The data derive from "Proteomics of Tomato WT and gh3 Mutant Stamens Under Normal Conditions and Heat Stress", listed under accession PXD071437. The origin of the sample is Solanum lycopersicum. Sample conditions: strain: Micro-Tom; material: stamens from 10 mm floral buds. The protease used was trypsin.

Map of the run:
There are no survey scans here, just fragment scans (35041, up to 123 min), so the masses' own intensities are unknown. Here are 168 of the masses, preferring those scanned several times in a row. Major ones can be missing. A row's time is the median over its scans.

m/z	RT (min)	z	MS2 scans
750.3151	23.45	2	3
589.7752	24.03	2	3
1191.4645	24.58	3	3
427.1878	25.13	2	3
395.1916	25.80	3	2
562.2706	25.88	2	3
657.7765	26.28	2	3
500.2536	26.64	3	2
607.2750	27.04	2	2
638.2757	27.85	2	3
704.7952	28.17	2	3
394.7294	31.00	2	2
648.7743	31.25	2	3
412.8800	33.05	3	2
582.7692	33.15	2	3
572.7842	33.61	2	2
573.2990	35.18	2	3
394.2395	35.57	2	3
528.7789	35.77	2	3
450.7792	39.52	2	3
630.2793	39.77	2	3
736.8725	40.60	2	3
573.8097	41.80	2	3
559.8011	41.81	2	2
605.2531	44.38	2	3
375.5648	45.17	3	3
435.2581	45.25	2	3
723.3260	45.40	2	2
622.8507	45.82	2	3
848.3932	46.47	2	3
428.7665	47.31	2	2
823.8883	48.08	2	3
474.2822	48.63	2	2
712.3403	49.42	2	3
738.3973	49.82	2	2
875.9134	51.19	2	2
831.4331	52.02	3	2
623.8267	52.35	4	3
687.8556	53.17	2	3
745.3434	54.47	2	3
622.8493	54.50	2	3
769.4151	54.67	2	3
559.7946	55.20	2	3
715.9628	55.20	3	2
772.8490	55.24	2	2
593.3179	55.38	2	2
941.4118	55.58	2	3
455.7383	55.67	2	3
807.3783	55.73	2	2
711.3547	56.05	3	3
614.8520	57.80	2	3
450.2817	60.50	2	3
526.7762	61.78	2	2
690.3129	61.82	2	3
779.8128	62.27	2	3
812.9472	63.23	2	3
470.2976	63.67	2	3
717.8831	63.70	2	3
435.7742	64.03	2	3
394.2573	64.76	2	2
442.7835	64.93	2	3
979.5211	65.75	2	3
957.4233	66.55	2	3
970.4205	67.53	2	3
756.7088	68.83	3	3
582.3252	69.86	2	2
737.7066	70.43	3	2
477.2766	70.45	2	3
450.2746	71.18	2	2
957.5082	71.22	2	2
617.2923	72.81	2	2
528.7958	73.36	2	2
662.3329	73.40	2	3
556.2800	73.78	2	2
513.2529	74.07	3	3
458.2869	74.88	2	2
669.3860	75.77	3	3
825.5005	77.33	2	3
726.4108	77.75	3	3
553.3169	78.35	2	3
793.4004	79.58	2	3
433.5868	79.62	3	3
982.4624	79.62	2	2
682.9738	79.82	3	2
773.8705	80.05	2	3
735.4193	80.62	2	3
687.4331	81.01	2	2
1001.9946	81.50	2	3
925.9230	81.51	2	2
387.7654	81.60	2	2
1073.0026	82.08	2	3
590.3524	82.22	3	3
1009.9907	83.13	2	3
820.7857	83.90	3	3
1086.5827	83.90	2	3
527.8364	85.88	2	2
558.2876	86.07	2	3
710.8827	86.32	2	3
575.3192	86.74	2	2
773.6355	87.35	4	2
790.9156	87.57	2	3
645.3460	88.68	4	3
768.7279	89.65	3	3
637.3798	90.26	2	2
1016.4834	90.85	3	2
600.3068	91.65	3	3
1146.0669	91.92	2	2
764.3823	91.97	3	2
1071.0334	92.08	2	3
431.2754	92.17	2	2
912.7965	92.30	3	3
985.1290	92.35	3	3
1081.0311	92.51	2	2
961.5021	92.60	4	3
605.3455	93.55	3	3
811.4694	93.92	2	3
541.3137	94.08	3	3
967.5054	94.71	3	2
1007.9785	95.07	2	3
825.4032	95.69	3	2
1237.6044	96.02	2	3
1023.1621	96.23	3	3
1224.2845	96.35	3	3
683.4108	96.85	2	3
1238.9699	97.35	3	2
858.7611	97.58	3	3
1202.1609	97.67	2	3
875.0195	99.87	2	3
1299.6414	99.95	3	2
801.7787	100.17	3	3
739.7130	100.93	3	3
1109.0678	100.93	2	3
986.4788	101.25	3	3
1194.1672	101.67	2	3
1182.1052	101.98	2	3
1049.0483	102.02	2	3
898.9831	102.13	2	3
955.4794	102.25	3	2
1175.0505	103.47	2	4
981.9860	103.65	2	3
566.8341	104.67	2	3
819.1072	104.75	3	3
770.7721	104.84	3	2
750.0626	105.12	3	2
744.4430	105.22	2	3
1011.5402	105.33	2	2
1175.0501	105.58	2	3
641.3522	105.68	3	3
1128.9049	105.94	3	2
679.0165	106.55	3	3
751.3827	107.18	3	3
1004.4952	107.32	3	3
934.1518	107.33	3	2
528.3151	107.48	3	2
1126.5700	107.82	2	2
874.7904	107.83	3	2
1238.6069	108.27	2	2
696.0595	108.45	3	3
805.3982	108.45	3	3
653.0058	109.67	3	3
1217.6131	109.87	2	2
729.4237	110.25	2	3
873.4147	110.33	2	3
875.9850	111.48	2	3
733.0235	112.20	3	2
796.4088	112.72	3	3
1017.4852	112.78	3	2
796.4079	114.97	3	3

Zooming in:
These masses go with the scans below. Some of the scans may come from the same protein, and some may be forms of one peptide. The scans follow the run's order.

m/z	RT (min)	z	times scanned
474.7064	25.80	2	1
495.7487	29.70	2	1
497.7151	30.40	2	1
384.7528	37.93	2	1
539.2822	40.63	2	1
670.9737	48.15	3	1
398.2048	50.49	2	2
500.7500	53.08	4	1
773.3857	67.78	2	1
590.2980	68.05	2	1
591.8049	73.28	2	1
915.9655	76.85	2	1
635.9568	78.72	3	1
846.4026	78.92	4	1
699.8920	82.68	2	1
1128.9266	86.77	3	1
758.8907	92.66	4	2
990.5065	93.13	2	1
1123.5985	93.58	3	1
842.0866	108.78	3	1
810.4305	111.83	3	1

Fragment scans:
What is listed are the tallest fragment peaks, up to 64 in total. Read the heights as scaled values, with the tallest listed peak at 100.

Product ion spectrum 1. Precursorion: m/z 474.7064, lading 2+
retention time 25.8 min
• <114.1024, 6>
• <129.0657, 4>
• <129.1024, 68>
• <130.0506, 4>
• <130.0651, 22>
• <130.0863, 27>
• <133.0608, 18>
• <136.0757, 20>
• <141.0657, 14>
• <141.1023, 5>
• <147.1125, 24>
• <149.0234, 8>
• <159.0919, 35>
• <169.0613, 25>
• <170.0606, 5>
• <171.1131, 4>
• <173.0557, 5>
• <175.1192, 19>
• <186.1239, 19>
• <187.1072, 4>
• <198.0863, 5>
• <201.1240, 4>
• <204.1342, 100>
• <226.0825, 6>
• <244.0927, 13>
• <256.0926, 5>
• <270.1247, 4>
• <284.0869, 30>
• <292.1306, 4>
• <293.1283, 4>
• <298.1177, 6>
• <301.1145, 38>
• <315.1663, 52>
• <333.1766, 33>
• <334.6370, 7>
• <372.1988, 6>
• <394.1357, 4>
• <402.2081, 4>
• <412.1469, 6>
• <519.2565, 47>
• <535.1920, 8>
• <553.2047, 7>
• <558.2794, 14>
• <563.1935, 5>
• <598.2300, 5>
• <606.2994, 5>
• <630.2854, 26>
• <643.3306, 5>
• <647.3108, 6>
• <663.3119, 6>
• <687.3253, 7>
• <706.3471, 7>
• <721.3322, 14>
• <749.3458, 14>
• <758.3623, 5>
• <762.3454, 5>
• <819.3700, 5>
Explained peaks: y1 +K (147.1125); y2 +G (204.1342); y3 +E (333.1766); y4 +W (519.2565); y5 +Q (647.3108); y6 +D (762.3454); y7 +G (819.3700); y1-H2O (129.1024); y1-NH3 (130.0863); y2-H2O (186.1239); y2-NH3 (187.1072); y3-H2O (315.1663); y5-NH3 (630.2854); b2-H2O (169.0613); b3-H2O (284.0869); b4-H2O (412.1469); b5-H2O (598.2300); int. GD (173.0557); int. DQ (244.0927); int. GDQ (301.1145); immonium W (159.0919)
Proposed sequence: EGDQWEGK
Match confidence: near certain

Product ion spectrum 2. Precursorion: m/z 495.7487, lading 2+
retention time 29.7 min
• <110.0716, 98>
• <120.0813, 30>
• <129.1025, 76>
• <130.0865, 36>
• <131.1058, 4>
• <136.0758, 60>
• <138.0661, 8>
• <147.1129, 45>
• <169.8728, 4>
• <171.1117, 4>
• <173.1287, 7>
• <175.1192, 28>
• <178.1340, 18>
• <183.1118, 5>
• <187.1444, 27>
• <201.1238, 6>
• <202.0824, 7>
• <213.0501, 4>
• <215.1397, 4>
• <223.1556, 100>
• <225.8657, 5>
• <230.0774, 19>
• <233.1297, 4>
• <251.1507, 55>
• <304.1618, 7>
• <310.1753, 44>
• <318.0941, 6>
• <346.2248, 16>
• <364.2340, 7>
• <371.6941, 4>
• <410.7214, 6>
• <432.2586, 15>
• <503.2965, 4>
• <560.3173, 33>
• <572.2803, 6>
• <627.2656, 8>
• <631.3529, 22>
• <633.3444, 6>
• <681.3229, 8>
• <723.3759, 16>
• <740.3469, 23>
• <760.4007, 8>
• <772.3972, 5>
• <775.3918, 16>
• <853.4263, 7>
Explained peaks: y1 +K (147.1129); y2 +Y (310.1753); y5 +SDD (627.2656); y6 +I (740.3469); y7 +I (853.4263); b2 +HI (251.1507); b3 +I (364.2340); b6 +SDD (681.3229); y1-H2O (129.1025); y1-NH3 (130.0865); b3-H2O (346.2248); a2 (223.1556); int. IS-CO (173.1287); int. IS-H2O (183.1118); int. IS (201.1238); int. SDD (318.0941); immonium H (110.0716); immonium Y (136.0758)
Proposed sequence: HIISDDYK
Match confidence: near certain

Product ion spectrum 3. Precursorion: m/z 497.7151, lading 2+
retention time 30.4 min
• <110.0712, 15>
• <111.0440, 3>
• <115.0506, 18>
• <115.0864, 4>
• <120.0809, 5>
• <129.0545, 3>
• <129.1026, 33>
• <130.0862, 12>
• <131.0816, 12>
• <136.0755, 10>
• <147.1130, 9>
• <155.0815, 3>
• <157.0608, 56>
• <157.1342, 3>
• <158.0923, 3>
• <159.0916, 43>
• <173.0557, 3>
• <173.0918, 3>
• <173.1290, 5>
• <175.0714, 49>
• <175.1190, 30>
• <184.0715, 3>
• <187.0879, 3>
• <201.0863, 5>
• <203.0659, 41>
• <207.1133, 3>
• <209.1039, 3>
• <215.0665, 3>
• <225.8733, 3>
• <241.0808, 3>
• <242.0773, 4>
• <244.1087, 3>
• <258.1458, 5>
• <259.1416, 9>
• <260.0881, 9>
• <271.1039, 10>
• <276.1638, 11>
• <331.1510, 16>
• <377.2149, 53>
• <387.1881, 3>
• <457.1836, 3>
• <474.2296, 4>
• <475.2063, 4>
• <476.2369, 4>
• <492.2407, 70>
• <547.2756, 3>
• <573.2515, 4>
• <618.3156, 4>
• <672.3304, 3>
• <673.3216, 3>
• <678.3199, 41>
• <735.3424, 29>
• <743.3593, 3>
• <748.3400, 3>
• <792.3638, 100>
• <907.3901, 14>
Explained peaks: y1 +R (175.1190); y2 +T (276.1638); y3 +T (377.2149); y4 +D (492.2407); y5 +W (678.3199); y6 +G (735.3424); y7 +G (792.3638); y8 +D (907.3901); b2 +SD (203.0659); b3 +G (260.0881); y1-NH3 (158.0923); y2-NH3 (259.1416); y4-H2O (474.2296); y5-NH3 2+ (331.1510); b3-H2O (242.0773); a2 (175.0714); int. GG (115.0506); int. DG (173.0557); int. GW (244.1087); immonium W (159.0916)
Proposed sequence: SDGGWDTTR
Match confidence: near certain

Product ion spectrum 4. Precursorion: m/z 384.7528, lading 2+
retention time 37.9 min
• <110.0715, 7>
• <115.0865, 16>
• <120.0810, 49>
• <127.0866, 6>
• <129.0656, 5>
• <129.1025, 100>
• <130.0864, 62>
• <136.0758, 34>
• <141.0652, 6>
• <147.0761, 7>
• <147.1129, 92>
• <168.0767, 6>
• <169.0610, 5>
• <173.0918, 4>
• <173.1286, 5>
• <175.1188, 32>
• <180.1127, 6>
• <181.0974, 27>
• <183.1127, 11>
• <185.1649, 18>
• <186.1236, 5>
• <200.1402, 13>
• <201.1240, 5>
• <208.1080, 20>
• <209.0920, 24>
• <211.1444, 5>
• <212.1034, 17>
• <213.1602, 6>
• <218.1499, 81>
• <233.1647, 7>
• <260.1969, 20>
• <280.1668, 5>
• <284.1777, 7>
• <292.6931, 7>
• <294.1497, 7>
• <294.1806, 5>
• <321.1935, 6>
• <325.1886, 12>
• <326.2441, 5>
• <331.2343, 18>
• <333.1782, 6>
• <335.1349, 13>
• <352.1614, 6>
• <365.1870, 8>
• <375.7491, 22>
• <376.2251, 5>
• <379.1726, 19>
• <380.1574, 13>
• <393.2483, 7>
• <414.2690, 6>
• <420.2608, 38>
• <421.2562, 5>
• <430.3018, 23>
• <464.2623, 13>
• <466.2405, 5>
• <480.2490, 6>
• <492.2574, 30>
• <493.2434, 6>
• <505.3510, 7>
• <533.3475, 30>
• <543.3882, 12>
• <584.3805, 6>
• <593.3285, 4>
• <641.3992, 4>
Explained peaks: y1 +K (147.1129); y2 +A (218.1499); y3 +I (331.2343); y4 +V (430.3018); y5 +I (543.3882); y1-H2O (129.1025); y1-NH3 (130.0864); y2-H2O (200.1402); y2-NH3 (201.1240); b2-H2O (208.1080); b2-NH3 (209.0920); b3-H2O (321.1935); b4-H2O (420.2608); b5-H2O (533.3475); p-H2O 2+ (375.7491); int. IV-CO (185.1649); int. PI (211.1444); int. IV (213.1602); int. IVI (326.2441)
Proposed sequence: QPIVIAK
Match confidence: very likely

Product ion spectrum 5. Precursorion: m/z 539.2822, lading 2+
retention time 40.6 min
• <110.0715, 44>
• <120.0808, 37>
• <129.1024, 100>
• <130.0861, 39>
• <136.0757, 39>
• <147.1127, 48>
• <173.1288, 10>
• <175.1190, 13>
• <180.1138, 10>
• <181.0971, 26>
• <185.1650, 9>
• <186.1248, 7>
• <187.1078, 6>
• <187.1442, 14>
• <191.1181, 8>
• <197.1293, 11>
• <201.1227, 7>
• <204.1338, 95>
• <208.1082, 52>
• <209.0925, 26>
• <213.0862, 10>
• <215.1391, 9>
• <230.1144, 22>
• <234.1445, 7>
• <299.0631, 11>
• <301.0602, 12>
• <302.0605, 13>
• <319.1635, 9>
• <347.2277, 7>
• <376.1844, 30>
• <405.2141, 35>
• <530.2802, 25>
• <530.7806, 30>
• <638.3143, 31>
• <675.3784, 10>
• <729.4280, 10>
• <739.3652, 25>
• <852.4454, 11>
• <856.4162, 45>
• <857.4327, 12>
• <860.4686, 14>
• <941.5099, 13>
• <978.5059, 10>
Explained peaks: y1 +K (147.1127); y2 +G (204.1338); y3 +D (319.1635); y4 +G (376.1844); y6 +VY (638.3143); y7 +T (739.3652); y8 +L (852.4454); y1-H2O (129.1024); y1-NH3 (130.0861); y2-H2O (186.1248); y2-NH3 (187.1078); b2-H2O (208.1082); b2-NH3 (209.0925); b8-H2O (856.4162); p-H2O 2+ (530.2802); int. TV-CO (173.1288); int. LT-CO (187.1442); int. LT-H2O (197.1293); int. TV (201.1227); int. LT (215.1391); immonium Y (136.0757); p-H2O 2+ 13C (530.7806)
Proposed sequence: QPLTVYGDGK
Match confidence: near certain

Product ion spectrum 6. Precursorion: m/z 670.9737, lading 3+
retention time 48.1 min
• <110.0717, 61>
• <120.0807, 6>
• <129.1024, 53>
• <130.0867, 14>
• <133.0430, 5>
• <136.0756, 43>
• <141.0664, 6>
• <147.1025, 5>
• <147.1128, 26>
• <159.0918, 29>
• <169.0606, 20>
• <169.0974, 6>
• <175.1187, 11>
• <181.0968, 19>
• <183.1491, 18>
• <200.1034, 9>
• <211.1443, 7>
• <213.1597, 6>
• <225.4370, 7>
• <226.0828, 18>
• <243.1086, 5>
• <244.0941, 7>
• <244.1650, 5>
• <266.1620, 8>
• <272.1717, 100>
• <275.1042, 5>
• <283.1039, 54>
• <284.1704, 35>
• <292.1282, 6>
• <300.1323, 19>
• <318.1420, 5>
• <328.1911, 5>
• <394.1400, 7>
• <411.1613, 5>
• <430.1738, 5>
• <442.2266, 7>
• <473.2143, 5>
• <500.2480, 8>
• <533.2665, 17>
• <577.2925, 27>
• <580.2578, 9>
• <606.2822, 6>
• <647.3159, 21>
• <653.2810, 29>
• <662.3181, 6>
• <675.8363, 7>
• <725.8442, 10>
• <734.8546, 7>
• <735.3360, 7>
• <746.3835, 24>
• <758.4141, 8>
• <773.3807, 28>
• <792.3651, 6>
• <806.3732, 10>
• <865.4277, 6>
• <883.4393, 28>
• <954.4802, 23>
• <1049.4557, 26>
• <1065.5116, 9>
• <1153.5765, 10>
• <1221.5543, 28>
Explained peaks: y1 +K (147.1128); y2 +H (284.1704); y4 +SE (500.2480); y5 +F (647.3159); y6 +V (746.3835); y7 +H (883.4393); y7 2+ (442.2266); y8 +A (954.4802); y10 +AQ (1153.5765); y10 2+ (577.2925); y12 2+ +EW (734.8546); y1-H2O (129.1024); y1-NH3 (130.0867); y2-H2O (266.1620); y7-H2O (865.4277); y9-NH3 (1065.5116); y12-H2O 2+ (725.8442); b2-H2O (169.0606); b3-H2O (283.1039); b4-H2O (411.1613); int. AQ (200.1034); int. NE-H2O (226.0828); int. NQ (243.1086); int. NE (244.0941); int. GNQ (300.1323); int. NEW (430.1738); immonium H (110.0717); immonium F (120.0807); immonium W (159.0918)
Proposed sequence: EGNQNEWAQAHVFSEHK
Match confidence: near certain

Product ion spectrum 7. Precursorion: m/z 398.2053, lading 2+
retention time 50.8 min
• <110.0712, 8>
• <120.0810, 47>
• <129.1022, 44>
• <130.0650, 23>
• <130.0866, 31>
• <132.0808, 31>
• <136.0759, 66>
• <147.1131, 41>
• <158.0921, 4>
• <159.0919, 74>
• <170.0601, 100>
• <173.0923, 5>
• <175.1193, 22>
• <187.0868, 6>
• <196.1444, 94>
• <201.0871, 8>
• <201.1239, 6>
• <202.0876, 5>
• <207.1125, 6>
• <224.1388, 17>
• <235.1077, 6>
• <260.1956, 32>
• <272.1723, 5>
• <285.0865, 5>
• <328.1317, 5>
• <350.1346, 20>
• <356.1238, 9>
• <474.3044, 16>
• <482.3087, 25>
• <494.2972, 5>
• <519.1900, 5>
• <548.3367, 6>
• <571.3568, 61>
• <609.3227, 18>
Explained peaks: none
Proposed sequence: unassigned

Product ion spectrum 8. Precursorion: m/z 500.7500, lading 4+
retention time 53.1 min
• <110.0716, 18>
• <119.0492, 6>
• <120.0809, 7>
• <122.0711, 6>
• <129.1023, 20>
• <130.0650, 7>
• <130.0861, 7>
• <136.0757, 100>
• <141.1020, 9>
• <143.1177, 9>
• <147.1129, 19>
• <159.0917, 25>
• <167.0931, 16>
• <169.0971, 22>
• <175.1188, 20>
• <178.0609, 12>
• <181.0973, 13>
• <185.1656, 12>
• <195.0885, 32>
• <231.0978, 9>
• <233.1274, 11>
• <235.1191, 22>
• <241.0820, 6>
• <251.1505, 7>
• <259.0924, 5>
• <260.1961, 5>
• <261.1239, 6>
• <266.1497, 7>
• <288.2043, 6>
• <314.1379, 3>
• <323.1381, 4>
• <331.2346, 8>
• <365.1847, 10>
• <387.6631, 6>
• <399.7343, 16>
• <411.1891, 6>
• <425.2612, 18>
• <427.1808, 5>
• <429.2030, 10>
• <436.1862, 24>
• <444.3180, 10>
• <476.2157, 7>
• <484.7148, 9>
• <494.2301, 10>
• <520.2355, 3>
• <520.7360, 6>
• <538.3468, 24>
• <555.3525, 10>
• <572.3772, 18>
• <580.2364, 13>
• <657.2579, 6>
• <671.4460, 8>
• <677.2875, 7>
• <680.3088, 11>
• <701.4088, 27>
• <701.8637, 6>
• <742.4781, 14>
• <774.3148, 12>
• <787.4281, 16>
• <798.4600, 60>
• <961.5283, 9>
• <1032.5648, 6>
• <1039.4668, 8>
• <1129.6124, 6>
Explained peaks: y1 +R (175.1188); y2 +I (288.2043); y3 +H (425.2612); y4 +L (538.3468); y5 +Y (701.4088); y6 +P (798.4600); y6 2+ (399.7343); y7 +Y (961.5283); y8 +A (1032.5648); y9 +P (1129.6124); b2 +GH (195.0885); b4 +PH (429.2030); b6 2+ +SE (323.1381); b7 +E (774.3148); b7 2+ (387.6631); b8 2+ +P (436.1862); b9 2+ +P (484.7148); b10 +A (1039.4668); b10 2+ (520.2355); b4-H2O (411.1891); b6-H2O 2+ (314.1379); b8-H2O 2+ (427.1808); a2 (167.0931); int. PA-CO (141.1020); int. PA (169.0971); int. EE-CO (231.0978); int. YP-CO (233.1274); int. HP (235.1191); int. EE-H2O (241.0820); int. LH (251.1505); int. EE (259.0924); int. YP (261.1239); int. PPA (266.1497); int. PHSEE (580.2364); int. PHSEEP (677.2875); immonium H (110.0716); immonium Y (136.0757)
Proposed sequence: GHPHSEEPPAYPYLHIR
Match confidence: near certain

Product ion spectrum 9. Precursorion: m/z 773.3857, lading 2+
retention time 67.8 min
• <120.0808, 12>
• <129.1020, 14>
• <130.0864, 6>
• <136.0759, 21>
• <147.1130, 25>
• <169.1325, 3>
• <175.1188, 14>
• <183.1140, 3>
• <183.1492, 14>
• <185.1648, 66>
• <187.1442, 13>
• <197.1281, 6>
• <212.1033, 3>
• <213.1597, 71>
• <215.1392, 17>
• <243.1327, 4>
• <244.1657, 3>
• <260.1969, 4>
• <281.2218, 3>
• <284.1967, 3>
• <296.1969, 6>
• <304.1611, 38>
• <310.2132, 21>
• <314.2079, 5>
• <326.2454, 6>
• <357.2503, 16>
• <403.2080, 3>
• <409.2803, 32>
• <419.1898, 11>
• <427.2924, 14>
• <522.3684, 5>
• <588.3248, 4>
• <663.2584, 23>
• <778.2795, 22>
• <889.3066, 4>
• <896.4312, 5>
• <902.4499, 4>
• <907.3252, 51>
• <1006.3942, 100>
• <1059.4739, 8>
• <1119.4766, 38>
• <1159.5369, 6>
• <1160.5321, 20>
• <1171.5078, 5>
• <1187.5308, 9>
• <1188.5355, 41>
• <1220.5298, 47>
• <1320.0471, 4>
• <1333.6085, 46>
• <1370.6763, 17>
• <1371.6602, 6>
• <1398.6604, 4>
Explained peaks: y1 +R (175.1188); y2 +E (304.1611); y3 +D (419.1898); y5 +ED (663.2584); y6 +D (778.2795); y7 +E (907.3252); y8 +V (1006.3942); y9 +I (1119.4766); y10 +T (1220.5298); y11 +L (1333.6085); b2 +IV (213.1597); b3 +L (326.2454); b4 +T (427.2924); b12 (1371.6602); y7-H2O (889.3066); b4-H2O (409.2803); b5-H2O (522.3684); a2 (185.1648); int. LT-CO (187.1442); int. LT-H2O (197.1281); int. LT (215.1392); int. VLT-H2O (296.1969); int. VLT (314.2079)
Proposed sequence: IVLTIVEDEDDER
Match confidence: near certain

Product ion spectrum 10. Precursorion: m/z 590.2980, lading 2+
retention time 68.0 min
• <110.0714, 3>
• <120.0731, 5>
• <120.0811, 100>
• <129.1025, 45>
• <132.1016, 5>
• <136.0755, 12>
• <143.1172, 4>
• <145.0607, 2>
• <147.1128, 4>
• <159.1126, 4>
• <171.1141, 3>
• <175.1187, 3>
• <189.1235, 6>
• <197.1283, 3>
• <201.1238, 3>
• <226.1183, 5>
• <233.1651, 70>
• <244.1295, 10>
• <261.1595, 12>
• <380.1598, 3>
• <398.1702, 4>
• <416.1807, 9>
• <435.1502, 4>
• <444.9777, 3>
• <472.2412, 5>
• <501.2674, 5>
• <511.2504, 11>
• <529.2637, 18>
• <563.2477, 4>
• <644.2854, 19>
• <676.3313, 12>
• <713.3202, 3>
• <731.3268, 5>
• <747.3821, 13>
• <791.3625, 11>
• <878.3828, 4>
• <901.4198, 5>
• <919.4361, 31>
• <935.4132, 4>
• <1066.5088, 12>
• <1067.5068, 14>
Explained peaks: y1 +L (132.1016); y2 +G (189.1235); y7 (747.3821); y9 +GD (919.4361); y10 +F (1066.5088); b2 +IF (261.1595); b6 (676.3313); y2-H2O (171.1141); y9-H2O (901.4198); a2 (233.1651); int. SG (145.0607); int. DK (244.1295); int. GDDK (416.1807); int. FGDD (435.1502); int. DDKL (472.2412); immonium F (120.0811); y10 13C (1067.5068)
Proposed sequence: IFGDDKLDSGL
Match confidence: very likely

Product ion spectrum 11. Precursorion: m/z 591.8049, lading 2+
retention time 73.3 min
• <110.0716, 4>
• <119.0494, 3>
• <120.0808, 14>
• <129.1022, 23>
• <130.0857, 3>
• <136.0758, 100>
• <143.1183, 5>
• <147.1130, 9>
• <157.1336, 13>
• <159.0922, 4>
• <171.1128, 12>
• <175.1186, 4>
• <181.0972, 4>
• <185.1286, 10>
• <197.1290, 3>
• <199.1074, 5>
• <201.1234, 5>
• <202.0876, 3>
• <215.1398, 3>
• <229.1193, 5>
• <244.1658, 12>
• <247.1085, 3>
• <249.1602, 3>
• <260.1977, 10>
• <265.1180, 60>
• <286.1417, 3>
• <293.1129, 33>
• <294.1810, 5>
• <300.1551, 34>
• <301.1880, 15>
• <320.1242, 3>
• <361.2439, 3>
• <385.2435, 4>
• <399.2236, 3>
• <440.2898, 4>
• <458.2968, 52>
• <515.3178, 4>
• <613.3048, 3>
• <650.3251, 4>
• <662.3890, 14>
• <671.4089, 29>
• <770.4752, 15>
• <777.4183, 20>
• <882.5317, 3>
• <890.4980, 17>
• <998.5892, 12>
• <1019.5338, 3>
Explained peaks: y1 +K (147.1130); y2 +L (260.1977); y3 +T (361.2439); y4 +P (458.2968); y6 +GF (662.3890); y7 +D (777.4183); y8 +I (890.4980); y9 +E (1019.5338); b2 +YE (293.1129); y1-H2O (129.1022); y1-NH3 (130.0857); y4-H2O (440.2898); y5-H2O 2+ (294.1810); a2 (265.1180); int. PT-CO (171.1128); int. PT-H2O (181.0972); int. TL-H2O (197.1290); int. PT (199.1074); int. ID-CO (201.1234); int. TL (215.1398); int. ID (229.1193); int. IDG (286.1417); int. DGF (320.1242); immonium F (120.0808); immonium Y (136.0758)
Proposed sequence: YEIDGFPTLK
Match confidence: near certain
Another precursor seems to contribute: LADLVGVTLGPK, charge 2, m/z 591.86; its peaks: b2 (185.1286); y2 (244.1658); b3 (300.1551); y3 (301.1880); y5 (515.3178); y7 (671.4089); y8 (770.4752); b9 (882.5317); y10 (998.5892)

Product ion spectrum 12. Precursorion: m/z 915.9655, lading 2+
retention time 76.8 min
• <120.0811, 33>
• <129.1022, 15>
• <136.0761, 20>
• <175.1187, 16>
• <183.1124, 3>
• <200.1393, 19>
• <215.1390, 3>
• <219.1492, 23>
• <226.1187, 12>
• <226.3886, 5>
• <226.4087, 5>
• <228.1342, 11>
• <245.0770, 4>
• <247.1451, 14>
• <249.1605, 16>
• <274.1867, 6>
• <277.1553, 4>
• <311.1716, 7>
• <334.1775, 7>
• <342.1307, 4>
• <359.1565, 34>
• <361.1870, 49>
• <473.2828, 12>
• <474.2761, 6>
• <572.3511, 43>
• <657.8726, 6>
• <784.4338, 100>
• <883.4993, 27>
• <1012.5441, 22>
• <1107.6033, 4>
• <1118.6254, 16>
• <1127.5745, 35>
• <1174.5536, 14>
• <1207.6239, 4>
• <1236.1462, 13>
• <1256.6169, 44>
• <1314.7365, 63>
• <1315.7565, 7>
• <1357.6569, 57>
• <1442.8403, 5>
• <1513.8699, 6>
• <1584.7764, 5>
Explained peaks: y1 +R (175.1187); y4 +GQL (473.2828); y5 +V (572.3511); y7 +PD (784.4338); y8 +V (883.4993); y9 +E (1012.5441); y10 +D (1127.5745); y11 +E (1256.6169); y12 +T (1357.6569); y14 +NL (1584.7764); b2 +FV (247.1451); b3 +N (361.1870); b4 +L (474.2761); a2 (219.1492); int. NL-CO (200.1393); int. LT (215.1390); int. NL (228.1342); int. ED (245.0770); immonium F (120.0811)
Proposed sequence: FVNLTEDEVPDVGQLR
Match confidence: near certain

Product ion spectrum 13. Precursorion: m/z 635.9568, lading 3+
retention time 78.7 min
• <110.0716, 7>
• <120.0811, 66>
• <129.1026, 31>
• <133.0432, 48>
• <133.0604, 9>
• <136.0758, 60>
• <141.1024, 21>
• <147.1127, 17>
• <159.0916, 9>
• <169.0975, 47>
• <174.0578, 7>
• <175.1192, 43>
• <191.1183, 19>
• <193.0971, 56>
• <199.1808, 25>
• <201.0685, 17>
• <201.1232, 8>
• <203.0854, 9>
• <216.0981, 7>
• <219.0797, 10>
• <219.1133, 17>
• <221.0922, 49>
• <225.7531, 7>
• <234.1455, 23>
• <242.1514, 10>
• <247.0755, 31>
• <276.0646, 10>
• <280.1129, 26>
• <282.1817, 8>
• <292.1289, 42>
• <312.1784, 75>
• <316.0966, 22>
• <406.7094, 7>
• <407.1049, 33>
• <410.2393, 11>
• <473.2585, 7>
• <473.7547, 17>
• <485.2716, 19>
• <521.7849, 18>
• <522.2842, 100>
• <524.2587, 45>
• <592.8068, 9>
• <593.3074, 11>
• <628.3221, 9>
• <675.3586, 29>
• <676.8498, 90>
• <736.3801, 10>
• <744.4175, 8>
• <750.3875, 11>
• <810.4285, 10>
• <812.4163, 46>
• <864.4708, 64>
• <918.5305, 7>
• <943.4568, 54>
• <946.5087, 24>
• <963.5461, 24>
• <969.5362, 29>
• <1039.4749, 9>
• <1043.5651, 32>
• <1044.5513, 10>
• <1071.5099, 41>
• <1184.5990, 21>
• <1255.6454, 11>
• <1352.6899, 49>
Explained peaks: y1 +R (175.1192); y5 (675.3586); y6 +H (812.4163); y6 2+ (406.7094); y7 +M (943.4568); y8 +Q (1071.5099); y9 +L (1184.5990); y9 2+ (592.8068); y10 +A (1255.6454); y10 2+ (628.3221); y11 +P (1352.6899); y11 2+ (676.8498); y12 2+ +F (750.3875); b2 +MD (247.0755); b3 +C[+57.0215] (407.1049); a2 (219.0797); int. PAL (282.1817); int. PALQ (410.2393); immonium H (110.0716); immonium F (120.0811); immonium C(cam) (133.0432); immonium W (159.0916); y9 2+ 13C (593.3074)
Proposed sequence: MDC[+57.0215]FPALQMHTNWVR
Match confidence: near certain

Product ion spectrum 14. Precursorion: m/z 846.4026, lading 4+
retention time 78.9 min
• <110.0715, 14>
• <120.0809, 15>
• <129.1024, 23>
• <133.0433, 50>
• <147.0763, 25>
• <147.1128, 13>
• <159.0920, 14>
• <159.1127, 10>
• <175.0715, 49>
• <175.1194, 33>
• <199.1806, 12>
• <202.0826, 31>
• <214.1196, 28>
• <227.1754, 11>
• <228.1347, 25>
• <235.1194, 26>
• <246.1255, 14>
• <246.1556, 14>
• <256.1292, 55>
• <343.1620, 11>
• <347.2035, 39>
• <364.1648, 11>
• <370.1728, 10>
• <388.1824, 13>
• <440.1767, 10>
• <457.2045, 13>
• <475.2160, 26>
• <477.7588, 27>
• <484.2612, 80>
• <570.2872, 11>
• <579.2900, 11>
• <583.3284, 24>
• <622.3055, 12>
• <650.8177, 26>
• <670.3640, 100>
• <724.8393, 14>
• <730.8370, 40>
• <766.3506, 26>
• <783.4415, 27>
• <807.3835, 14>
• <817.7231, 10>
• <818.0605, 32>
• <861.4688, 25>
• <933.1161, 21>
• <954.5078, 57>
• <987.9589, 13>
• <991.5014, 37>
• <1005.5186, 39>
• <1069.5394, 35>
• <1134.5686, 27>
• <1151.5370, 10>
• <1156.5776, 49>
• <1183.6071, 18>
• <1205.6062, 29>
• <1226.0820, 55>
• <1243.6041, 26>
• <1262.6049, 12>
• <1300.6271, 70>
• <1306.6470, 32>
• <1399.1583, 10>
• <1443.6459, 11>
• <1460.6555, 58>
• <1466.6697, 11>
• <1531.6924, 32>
Explained peaks: y1 +R (175.1194); y2 +A (246.1556); y3 +T (347.2035); y4 +H (484.2612); y5 +V (583.3284); y6 +S (670.3640); y7 +I (783.4415); y9 +GN (954.5078); y9 2+ (477.7588); y10 +D (1069.5394); y11 +S (1156.5776); y12 +S (1243.6041); y12 2+ (622.3055); y13 +G (1300.6271); y13 2+ (650.8177); y14 +C[+57.0215] (1460.6555); y14 2+ (730.8370); y15 +A (1531.6924); y15 2+ (766.3506); y19 2+ (987.9589); y23 2+ (1226.0820); y23 3+ (817.7231); b2 +SS (175.0715); b4 +VN (388.1824); b5 +S (475.2160); y14-NH3 (1443.6459); b3-H2O (256.1292); b4-H2O (370.1728); b5-H2O (457.2045); b6-H2O (570.2872); b14-NH3 2+ (724.8393); a2 (147.0763); int. NS (202.0826); int. VN (214.1196); int. NI (228.1347); int. PH (235.1194); int. PHE (364.1648); immonium H (110.0715); immonium C(cam) (133.0433); immonium W (159.0920)
Proposed sequence: SSVNSISWAPHELGLC[+57.0215]LAC[+57.0215]GSSDGNISVHTAR
Match confidence: near certain

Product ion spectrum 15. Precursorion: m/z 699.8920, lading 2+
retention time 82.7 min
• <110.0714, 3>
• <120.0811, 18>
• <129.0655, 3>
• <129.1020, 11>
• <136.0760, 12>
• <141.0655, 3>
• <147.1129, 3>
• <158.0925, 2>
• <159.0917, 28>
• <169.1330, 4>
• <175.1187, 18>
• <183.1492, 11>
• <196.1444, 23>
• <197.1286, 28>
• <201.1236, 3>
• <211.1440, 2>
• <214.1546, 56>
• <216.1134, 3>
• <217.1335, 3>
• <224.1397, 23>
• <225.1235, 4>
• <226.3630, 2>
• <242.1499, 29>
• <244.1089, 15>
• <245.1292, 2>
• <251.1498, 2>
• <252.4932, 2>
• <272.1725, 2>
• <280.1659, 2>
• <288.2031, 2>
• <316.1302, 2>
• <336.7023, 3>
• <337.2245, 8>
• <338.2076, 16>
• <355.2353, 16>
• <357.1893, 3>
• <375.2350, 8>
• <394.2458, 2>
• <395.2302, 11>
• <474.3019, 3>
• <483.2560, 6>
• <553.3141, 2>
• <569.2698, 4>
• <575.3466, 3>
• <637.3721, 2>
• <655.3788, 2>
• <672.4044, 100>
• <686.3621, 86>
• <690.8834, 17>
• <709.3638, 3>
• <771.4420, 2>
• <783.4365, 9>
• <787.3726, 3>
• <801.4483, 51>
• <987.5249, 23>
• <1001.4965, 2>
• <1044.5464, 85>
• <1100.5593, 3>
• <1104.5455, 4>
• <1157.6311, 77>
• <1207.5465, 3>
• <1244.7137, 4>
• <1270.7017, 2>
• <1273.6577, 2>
Explained peaks: y1 +R (175.1187); y2 +L (288.2031); y3 +S (375.2350); y4 +V (474.3019); y5 +T (575.3466); y6 +P (672.4044); y6 2+ (336.7023); y7 +E (801.4483); y8 +W (987.5249); y9 +G (1044.5464); y10 +L (1157.6311); b2 +QL (242.1499); b3 +L (355.2353); y1-NH3 (158.0925); y6-NH3 (655.3788); y7-H2O (783.4365); b2-H2O (224.1397); b2-NH3 (225.1235); b3-H2O (337.2245); b3-NH3 (338.2076); b4-H2O (394.2458); b4-NH3 (395.2302); b6-H2O (709.3638); a2 (214.1546); p-H2O 2+ (690.8834); int. TV (201.1236); int. GW-CO (216.1134); int. GW (244.1089); int. WE (316.1302); int. LGW (357.1893); immonium W (159.0917)
Proposed sequence: QLLGWEPTVSLR
Match confidence: near certain

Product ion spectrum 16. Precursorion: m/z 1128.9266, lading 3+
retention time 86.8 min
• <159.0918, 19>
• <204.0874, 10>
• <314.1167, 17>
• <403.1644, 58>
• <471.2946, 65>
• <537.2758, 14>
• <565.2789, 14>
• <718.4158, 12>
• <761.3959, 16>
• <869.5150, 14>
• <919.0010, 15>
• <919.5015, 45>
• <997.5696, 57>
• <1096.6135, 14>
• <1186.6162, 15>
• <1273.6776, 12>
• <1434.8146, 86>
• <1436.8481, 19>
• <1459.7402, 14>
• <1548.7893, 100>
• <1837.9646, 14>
Explained peaks: y4 (471.2946); y8 (869.5150); y10 +GA (997.5696); y19 2+ (919.0010); b5 (565.2789); b7 +PV (761.3959); b15 (1548.7893); b12-H2O (1186.6162); b14-H2O (1459.7402); int. APSM[+15.9949] (403.1644); immonium W (159.0918)
Proposed sequence: IDQAHPVGVTSVSWAPSM[+15.9949]APGALVGAGVLEPVQK
Match confidence: toss-up

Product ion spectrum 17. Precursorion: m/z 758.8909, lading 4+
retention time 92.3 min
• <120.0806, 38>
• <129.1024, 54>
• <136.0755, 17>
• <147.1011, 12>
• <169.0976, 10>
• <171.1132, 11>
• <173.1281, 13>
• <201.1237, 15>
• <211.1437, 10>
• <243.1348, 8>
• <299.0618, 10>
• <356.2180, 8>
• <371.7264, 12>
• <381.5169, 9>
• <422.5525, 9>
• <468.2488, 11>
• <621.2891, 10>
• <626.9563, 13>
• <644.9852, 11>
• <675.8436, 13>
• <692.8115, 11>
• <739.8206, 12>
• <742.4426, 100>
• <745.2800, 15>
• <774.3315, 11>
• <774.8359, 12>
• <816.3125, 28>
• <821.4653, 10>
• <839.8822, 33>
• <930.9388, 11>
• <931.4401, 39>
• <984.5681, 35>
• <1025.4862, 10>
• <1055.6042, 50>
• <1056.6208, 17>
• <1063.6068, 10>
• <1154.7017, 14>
Explained peaks: none
Proposed sequence: no reliable match

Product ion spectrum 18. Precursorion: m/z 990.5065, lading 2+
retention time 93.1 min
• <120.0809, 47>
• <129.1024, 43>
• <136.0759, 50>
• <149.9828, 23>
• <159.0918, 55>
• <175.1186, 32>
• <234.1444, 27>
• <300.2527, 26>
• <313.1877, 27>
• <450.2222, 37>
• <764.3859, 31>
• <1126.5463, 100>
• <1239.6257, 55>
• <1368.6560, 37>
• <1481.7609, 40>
Explained peaks: y2 +SK (234.1444); y4 +SE (450.2222); y7 +QSV (764.3859); y10 +SQF (1126.5463); y11 +L (1239.6257); y12 +E (1368.6560); y13 +L (1481.7609); y1-H2O (129.1024); int. AGAL (313.1877); immonium F (120.0809); immonium W (159.0918)
Proposed sequence: WAGALLELSQFQSVSESK
Match confidence: very likely

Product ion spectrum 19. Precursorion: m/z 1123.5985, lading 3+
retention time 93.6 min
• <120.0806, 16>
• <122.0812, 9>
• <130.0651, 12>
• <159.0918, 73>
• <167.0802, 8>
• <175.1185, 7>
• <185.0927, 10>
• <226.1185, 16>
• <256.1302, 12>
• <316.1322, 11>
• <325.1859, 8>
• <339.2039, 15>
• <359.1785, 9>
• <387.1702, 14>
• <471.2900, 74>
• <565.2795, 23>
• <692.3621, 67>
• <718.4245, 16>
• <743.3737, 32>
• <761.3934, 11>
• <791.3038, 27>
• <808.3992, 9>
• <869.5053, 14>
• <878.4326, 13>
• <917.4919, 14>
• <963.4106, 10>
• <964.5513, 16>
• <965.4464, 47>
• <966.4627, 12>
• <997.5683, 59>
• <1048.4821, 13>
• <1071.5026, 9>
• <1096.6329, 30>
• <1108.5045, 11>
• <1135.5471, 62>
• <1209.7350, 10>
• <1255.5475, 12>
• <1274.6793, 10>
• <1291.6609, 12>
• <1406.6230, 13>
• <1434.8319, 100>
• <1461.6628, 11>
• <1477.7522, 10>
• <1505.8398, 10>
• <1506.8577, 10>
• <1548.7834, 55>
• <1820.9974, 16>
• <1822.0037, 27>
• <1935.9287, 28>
Explained peaks: y4 (471.2900); y8 (869.5053); y10 +GA (997.5683); y11 +V (1096.6329); y12 +L (1209.7350); y15 +PGA (1434.8319); y16 +A (1505.8398); y19 +PSM (1820.9974); b5 (565.2795); b7 +PV (761.3934); b9 +GV (917.4919); b13 (1291.6609); b14 +W (1477.7522); b15 +A (1548.7834); b7-H2O (743.3737); int. PS-H2O (167.0802); int. PS (185.0927); int. APG (226.1185); int. APS (256.1302); int. PSM (316.1322); int. PVQ (325.1859); int. PGAL (339.2039); int. APSM (387.1702); immonium W (159.0918); y19 13C (1822.0037)
Proposed sequence: IDQAHPVGVTSVSWAPSMAPGALVGAGVLEPVQK
Match confidence: very likely

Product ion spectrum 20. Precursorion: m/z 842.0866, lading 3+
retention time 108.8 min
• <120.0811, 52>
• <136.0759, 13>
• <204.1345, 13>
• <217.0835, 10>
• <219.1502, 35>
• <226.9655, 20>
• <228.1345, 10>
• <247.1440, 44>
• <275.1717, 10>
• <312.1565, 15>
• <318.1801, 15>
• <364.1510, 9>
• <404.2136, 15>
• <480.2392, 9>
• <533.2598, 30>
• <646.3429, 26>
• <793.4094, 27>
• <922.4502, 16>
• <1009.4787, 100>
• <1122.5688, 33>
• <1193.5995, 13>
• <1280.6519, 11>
Explained peaks: y2 +GK (204.1345); y3 +A (275.1717); y4 +E (404.2136); y5 +E (533.2598); y6 +I (646.3429); y7 +F (793.4094); y8 +E (922.4502); y9 +S (1009.4787); y10 +I (1122.5688); y11 +A (1193.5995); y12 +S (1280.6519); b2 +FV (247.1440); b3 +A (318.1801); a2 (219.1502); int. SE (217.0835); int. LN (228.1345); int. PDV (312.1565); int. SEF (364.1510); immonium F (120.0811)
Proposed sequence: FVAPDVSVLNSDSAISEFIEEAGK
Match confidence: near certain

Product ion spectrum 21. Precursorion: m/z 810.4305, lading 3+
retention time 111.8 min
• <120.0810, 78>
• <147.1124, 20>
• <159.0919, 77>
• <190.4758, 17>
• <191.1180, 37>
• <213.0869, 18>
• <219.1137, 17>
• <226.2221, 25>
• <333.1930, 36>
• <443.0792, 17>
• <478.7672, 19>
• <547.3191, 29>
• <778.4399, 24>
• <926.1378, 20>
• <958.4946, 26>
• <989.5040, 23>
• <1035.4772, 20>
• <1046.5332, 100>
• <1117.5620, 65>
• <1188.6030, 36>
Explained peaks: y1 +K (147.1124); y2 +W (333.1930); y4 +TL (547.3191); y8 (989.5040); y9 +G (1046.5332); y10 +A (1117.5620); y11 +A (1188.6030); b9 (958.4946); immonium W (159.0919)
Proposed sequence: VSWSLTGNLLAVAAGDNNVTLWK
Match confidence: very likely

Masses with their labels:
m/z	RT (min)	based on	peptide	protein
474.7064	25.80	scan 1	EGDQWEGK	Uncharacterized protein (A0A3Q7FW84)
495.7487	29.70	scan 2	HIISDDYK	Thioredoxin domain-containing protein (A0A3Q7IT96)
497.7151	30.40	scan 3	SDGGWDTTR	Uncharacterized protein (A0A3Q7FW84)
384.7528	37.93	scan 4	QPIVIAK	Thioredoxin domain-containing protein (A0A3Q7IT96)
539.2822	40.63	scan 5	QPLTVYGDGK	UDP-glucuronate decarboxylase (A0A3Q7EZB7)
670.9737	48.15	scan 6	EGNQNEWAQAHVFSEHK	Uncharacterized protein (A0A3Q7FW84)
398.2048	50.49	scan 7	no label	-
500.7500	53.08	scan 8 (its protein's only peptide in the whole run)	GHPHSEEPPAYPYLHIR	Uncharacterized protein (A0A3Q7FB23) (rests on one peptide)
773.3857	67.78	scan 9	IVLTIVEDEDDER	Thioredoxin domain-containing protein (A0A3Q7IT96)
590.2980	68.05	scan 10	IFGDDKLDSGL	UDP-glucuronate decarboxylase (A0A3Q7EZB7)
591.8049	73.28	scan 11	YEIDGFPTLK	Thioredoxin domain-containing protein (A0A3Q7IT96)
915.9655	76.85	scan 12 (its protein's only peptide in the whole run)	FVNLTEDEVPDVGQLR	cysteine desulfurase (A0A3Q7GQA6) (rests on one peptide)
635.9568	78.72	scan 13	MDC[+57.0215]FPALQMHTNWVR	Uncharacterized protein (A0A3Q7FW84)
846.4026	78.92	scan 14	SSVNSISWAPHELGLC[+57.0215]LAC[+57.0215]GSSDGNISVHTAR	Uncharacterized protein (A0A3Q7FW84)
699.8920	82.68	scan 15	QLLGWEPTVSLR	UDP-glucuronate decarboxylase (A0A3Q7EZB7)
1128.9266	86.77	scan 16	IDQAHPVGVTSVSWAPSM[+15.9949]APGALVGAGVLEPVQK (uncertain)	Uncharacterized protein (A0A3Q7FW84), if the peptide is right
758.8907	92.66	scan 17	no label	-
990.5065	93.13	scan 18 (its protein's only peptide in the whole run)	WAGALLELSQFQSVSESK	Mitochondrial import receptor subunit TOM20 (A0A3Q7FE39) (rests on one peptide)
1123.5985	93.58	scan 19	IDQAHPVGVTSVSWAPSMAPGALVGAGVLEPVQK	Uncharacterized protein (A0A3Q7FW84)
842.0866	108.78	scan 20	FVAPDVSVLNSDSAISEFIEEAGK	Thioredoxin domain-containing protein (A0A3Q7IT96)
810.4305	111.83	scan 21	VSWSLTGNLLAVAAGDNNVTLWK	Uncharacterized protein (A0A3Q7FW84)

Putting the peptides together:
- Scans 1, 3, 6, 13, 14, 19 and 21: 7 peptides of Uncharacterized protein (LOC101265789, A0A3Q7FW84). These scans cover residues 87-178, 200-214, 246-253 and 265-287 of its 302 residues. Scan 16 may belong here too.
- Scans 2, 4, 9, 11 and 20: 5 peptides of Thioredoxin domain-containing protein (A0A3Q7IT96). These scans cover residues 85-91, 104-113, 139-162, 264-276 and 365-372 of its 435 residues.
- Scans 5, 10 and 15: 3 peptides of UDP-glucuronate decarboxylase (A0A3Q7EZB7). These scans cover residues 100-109, 185-196 and 210-220 of its 220 residues.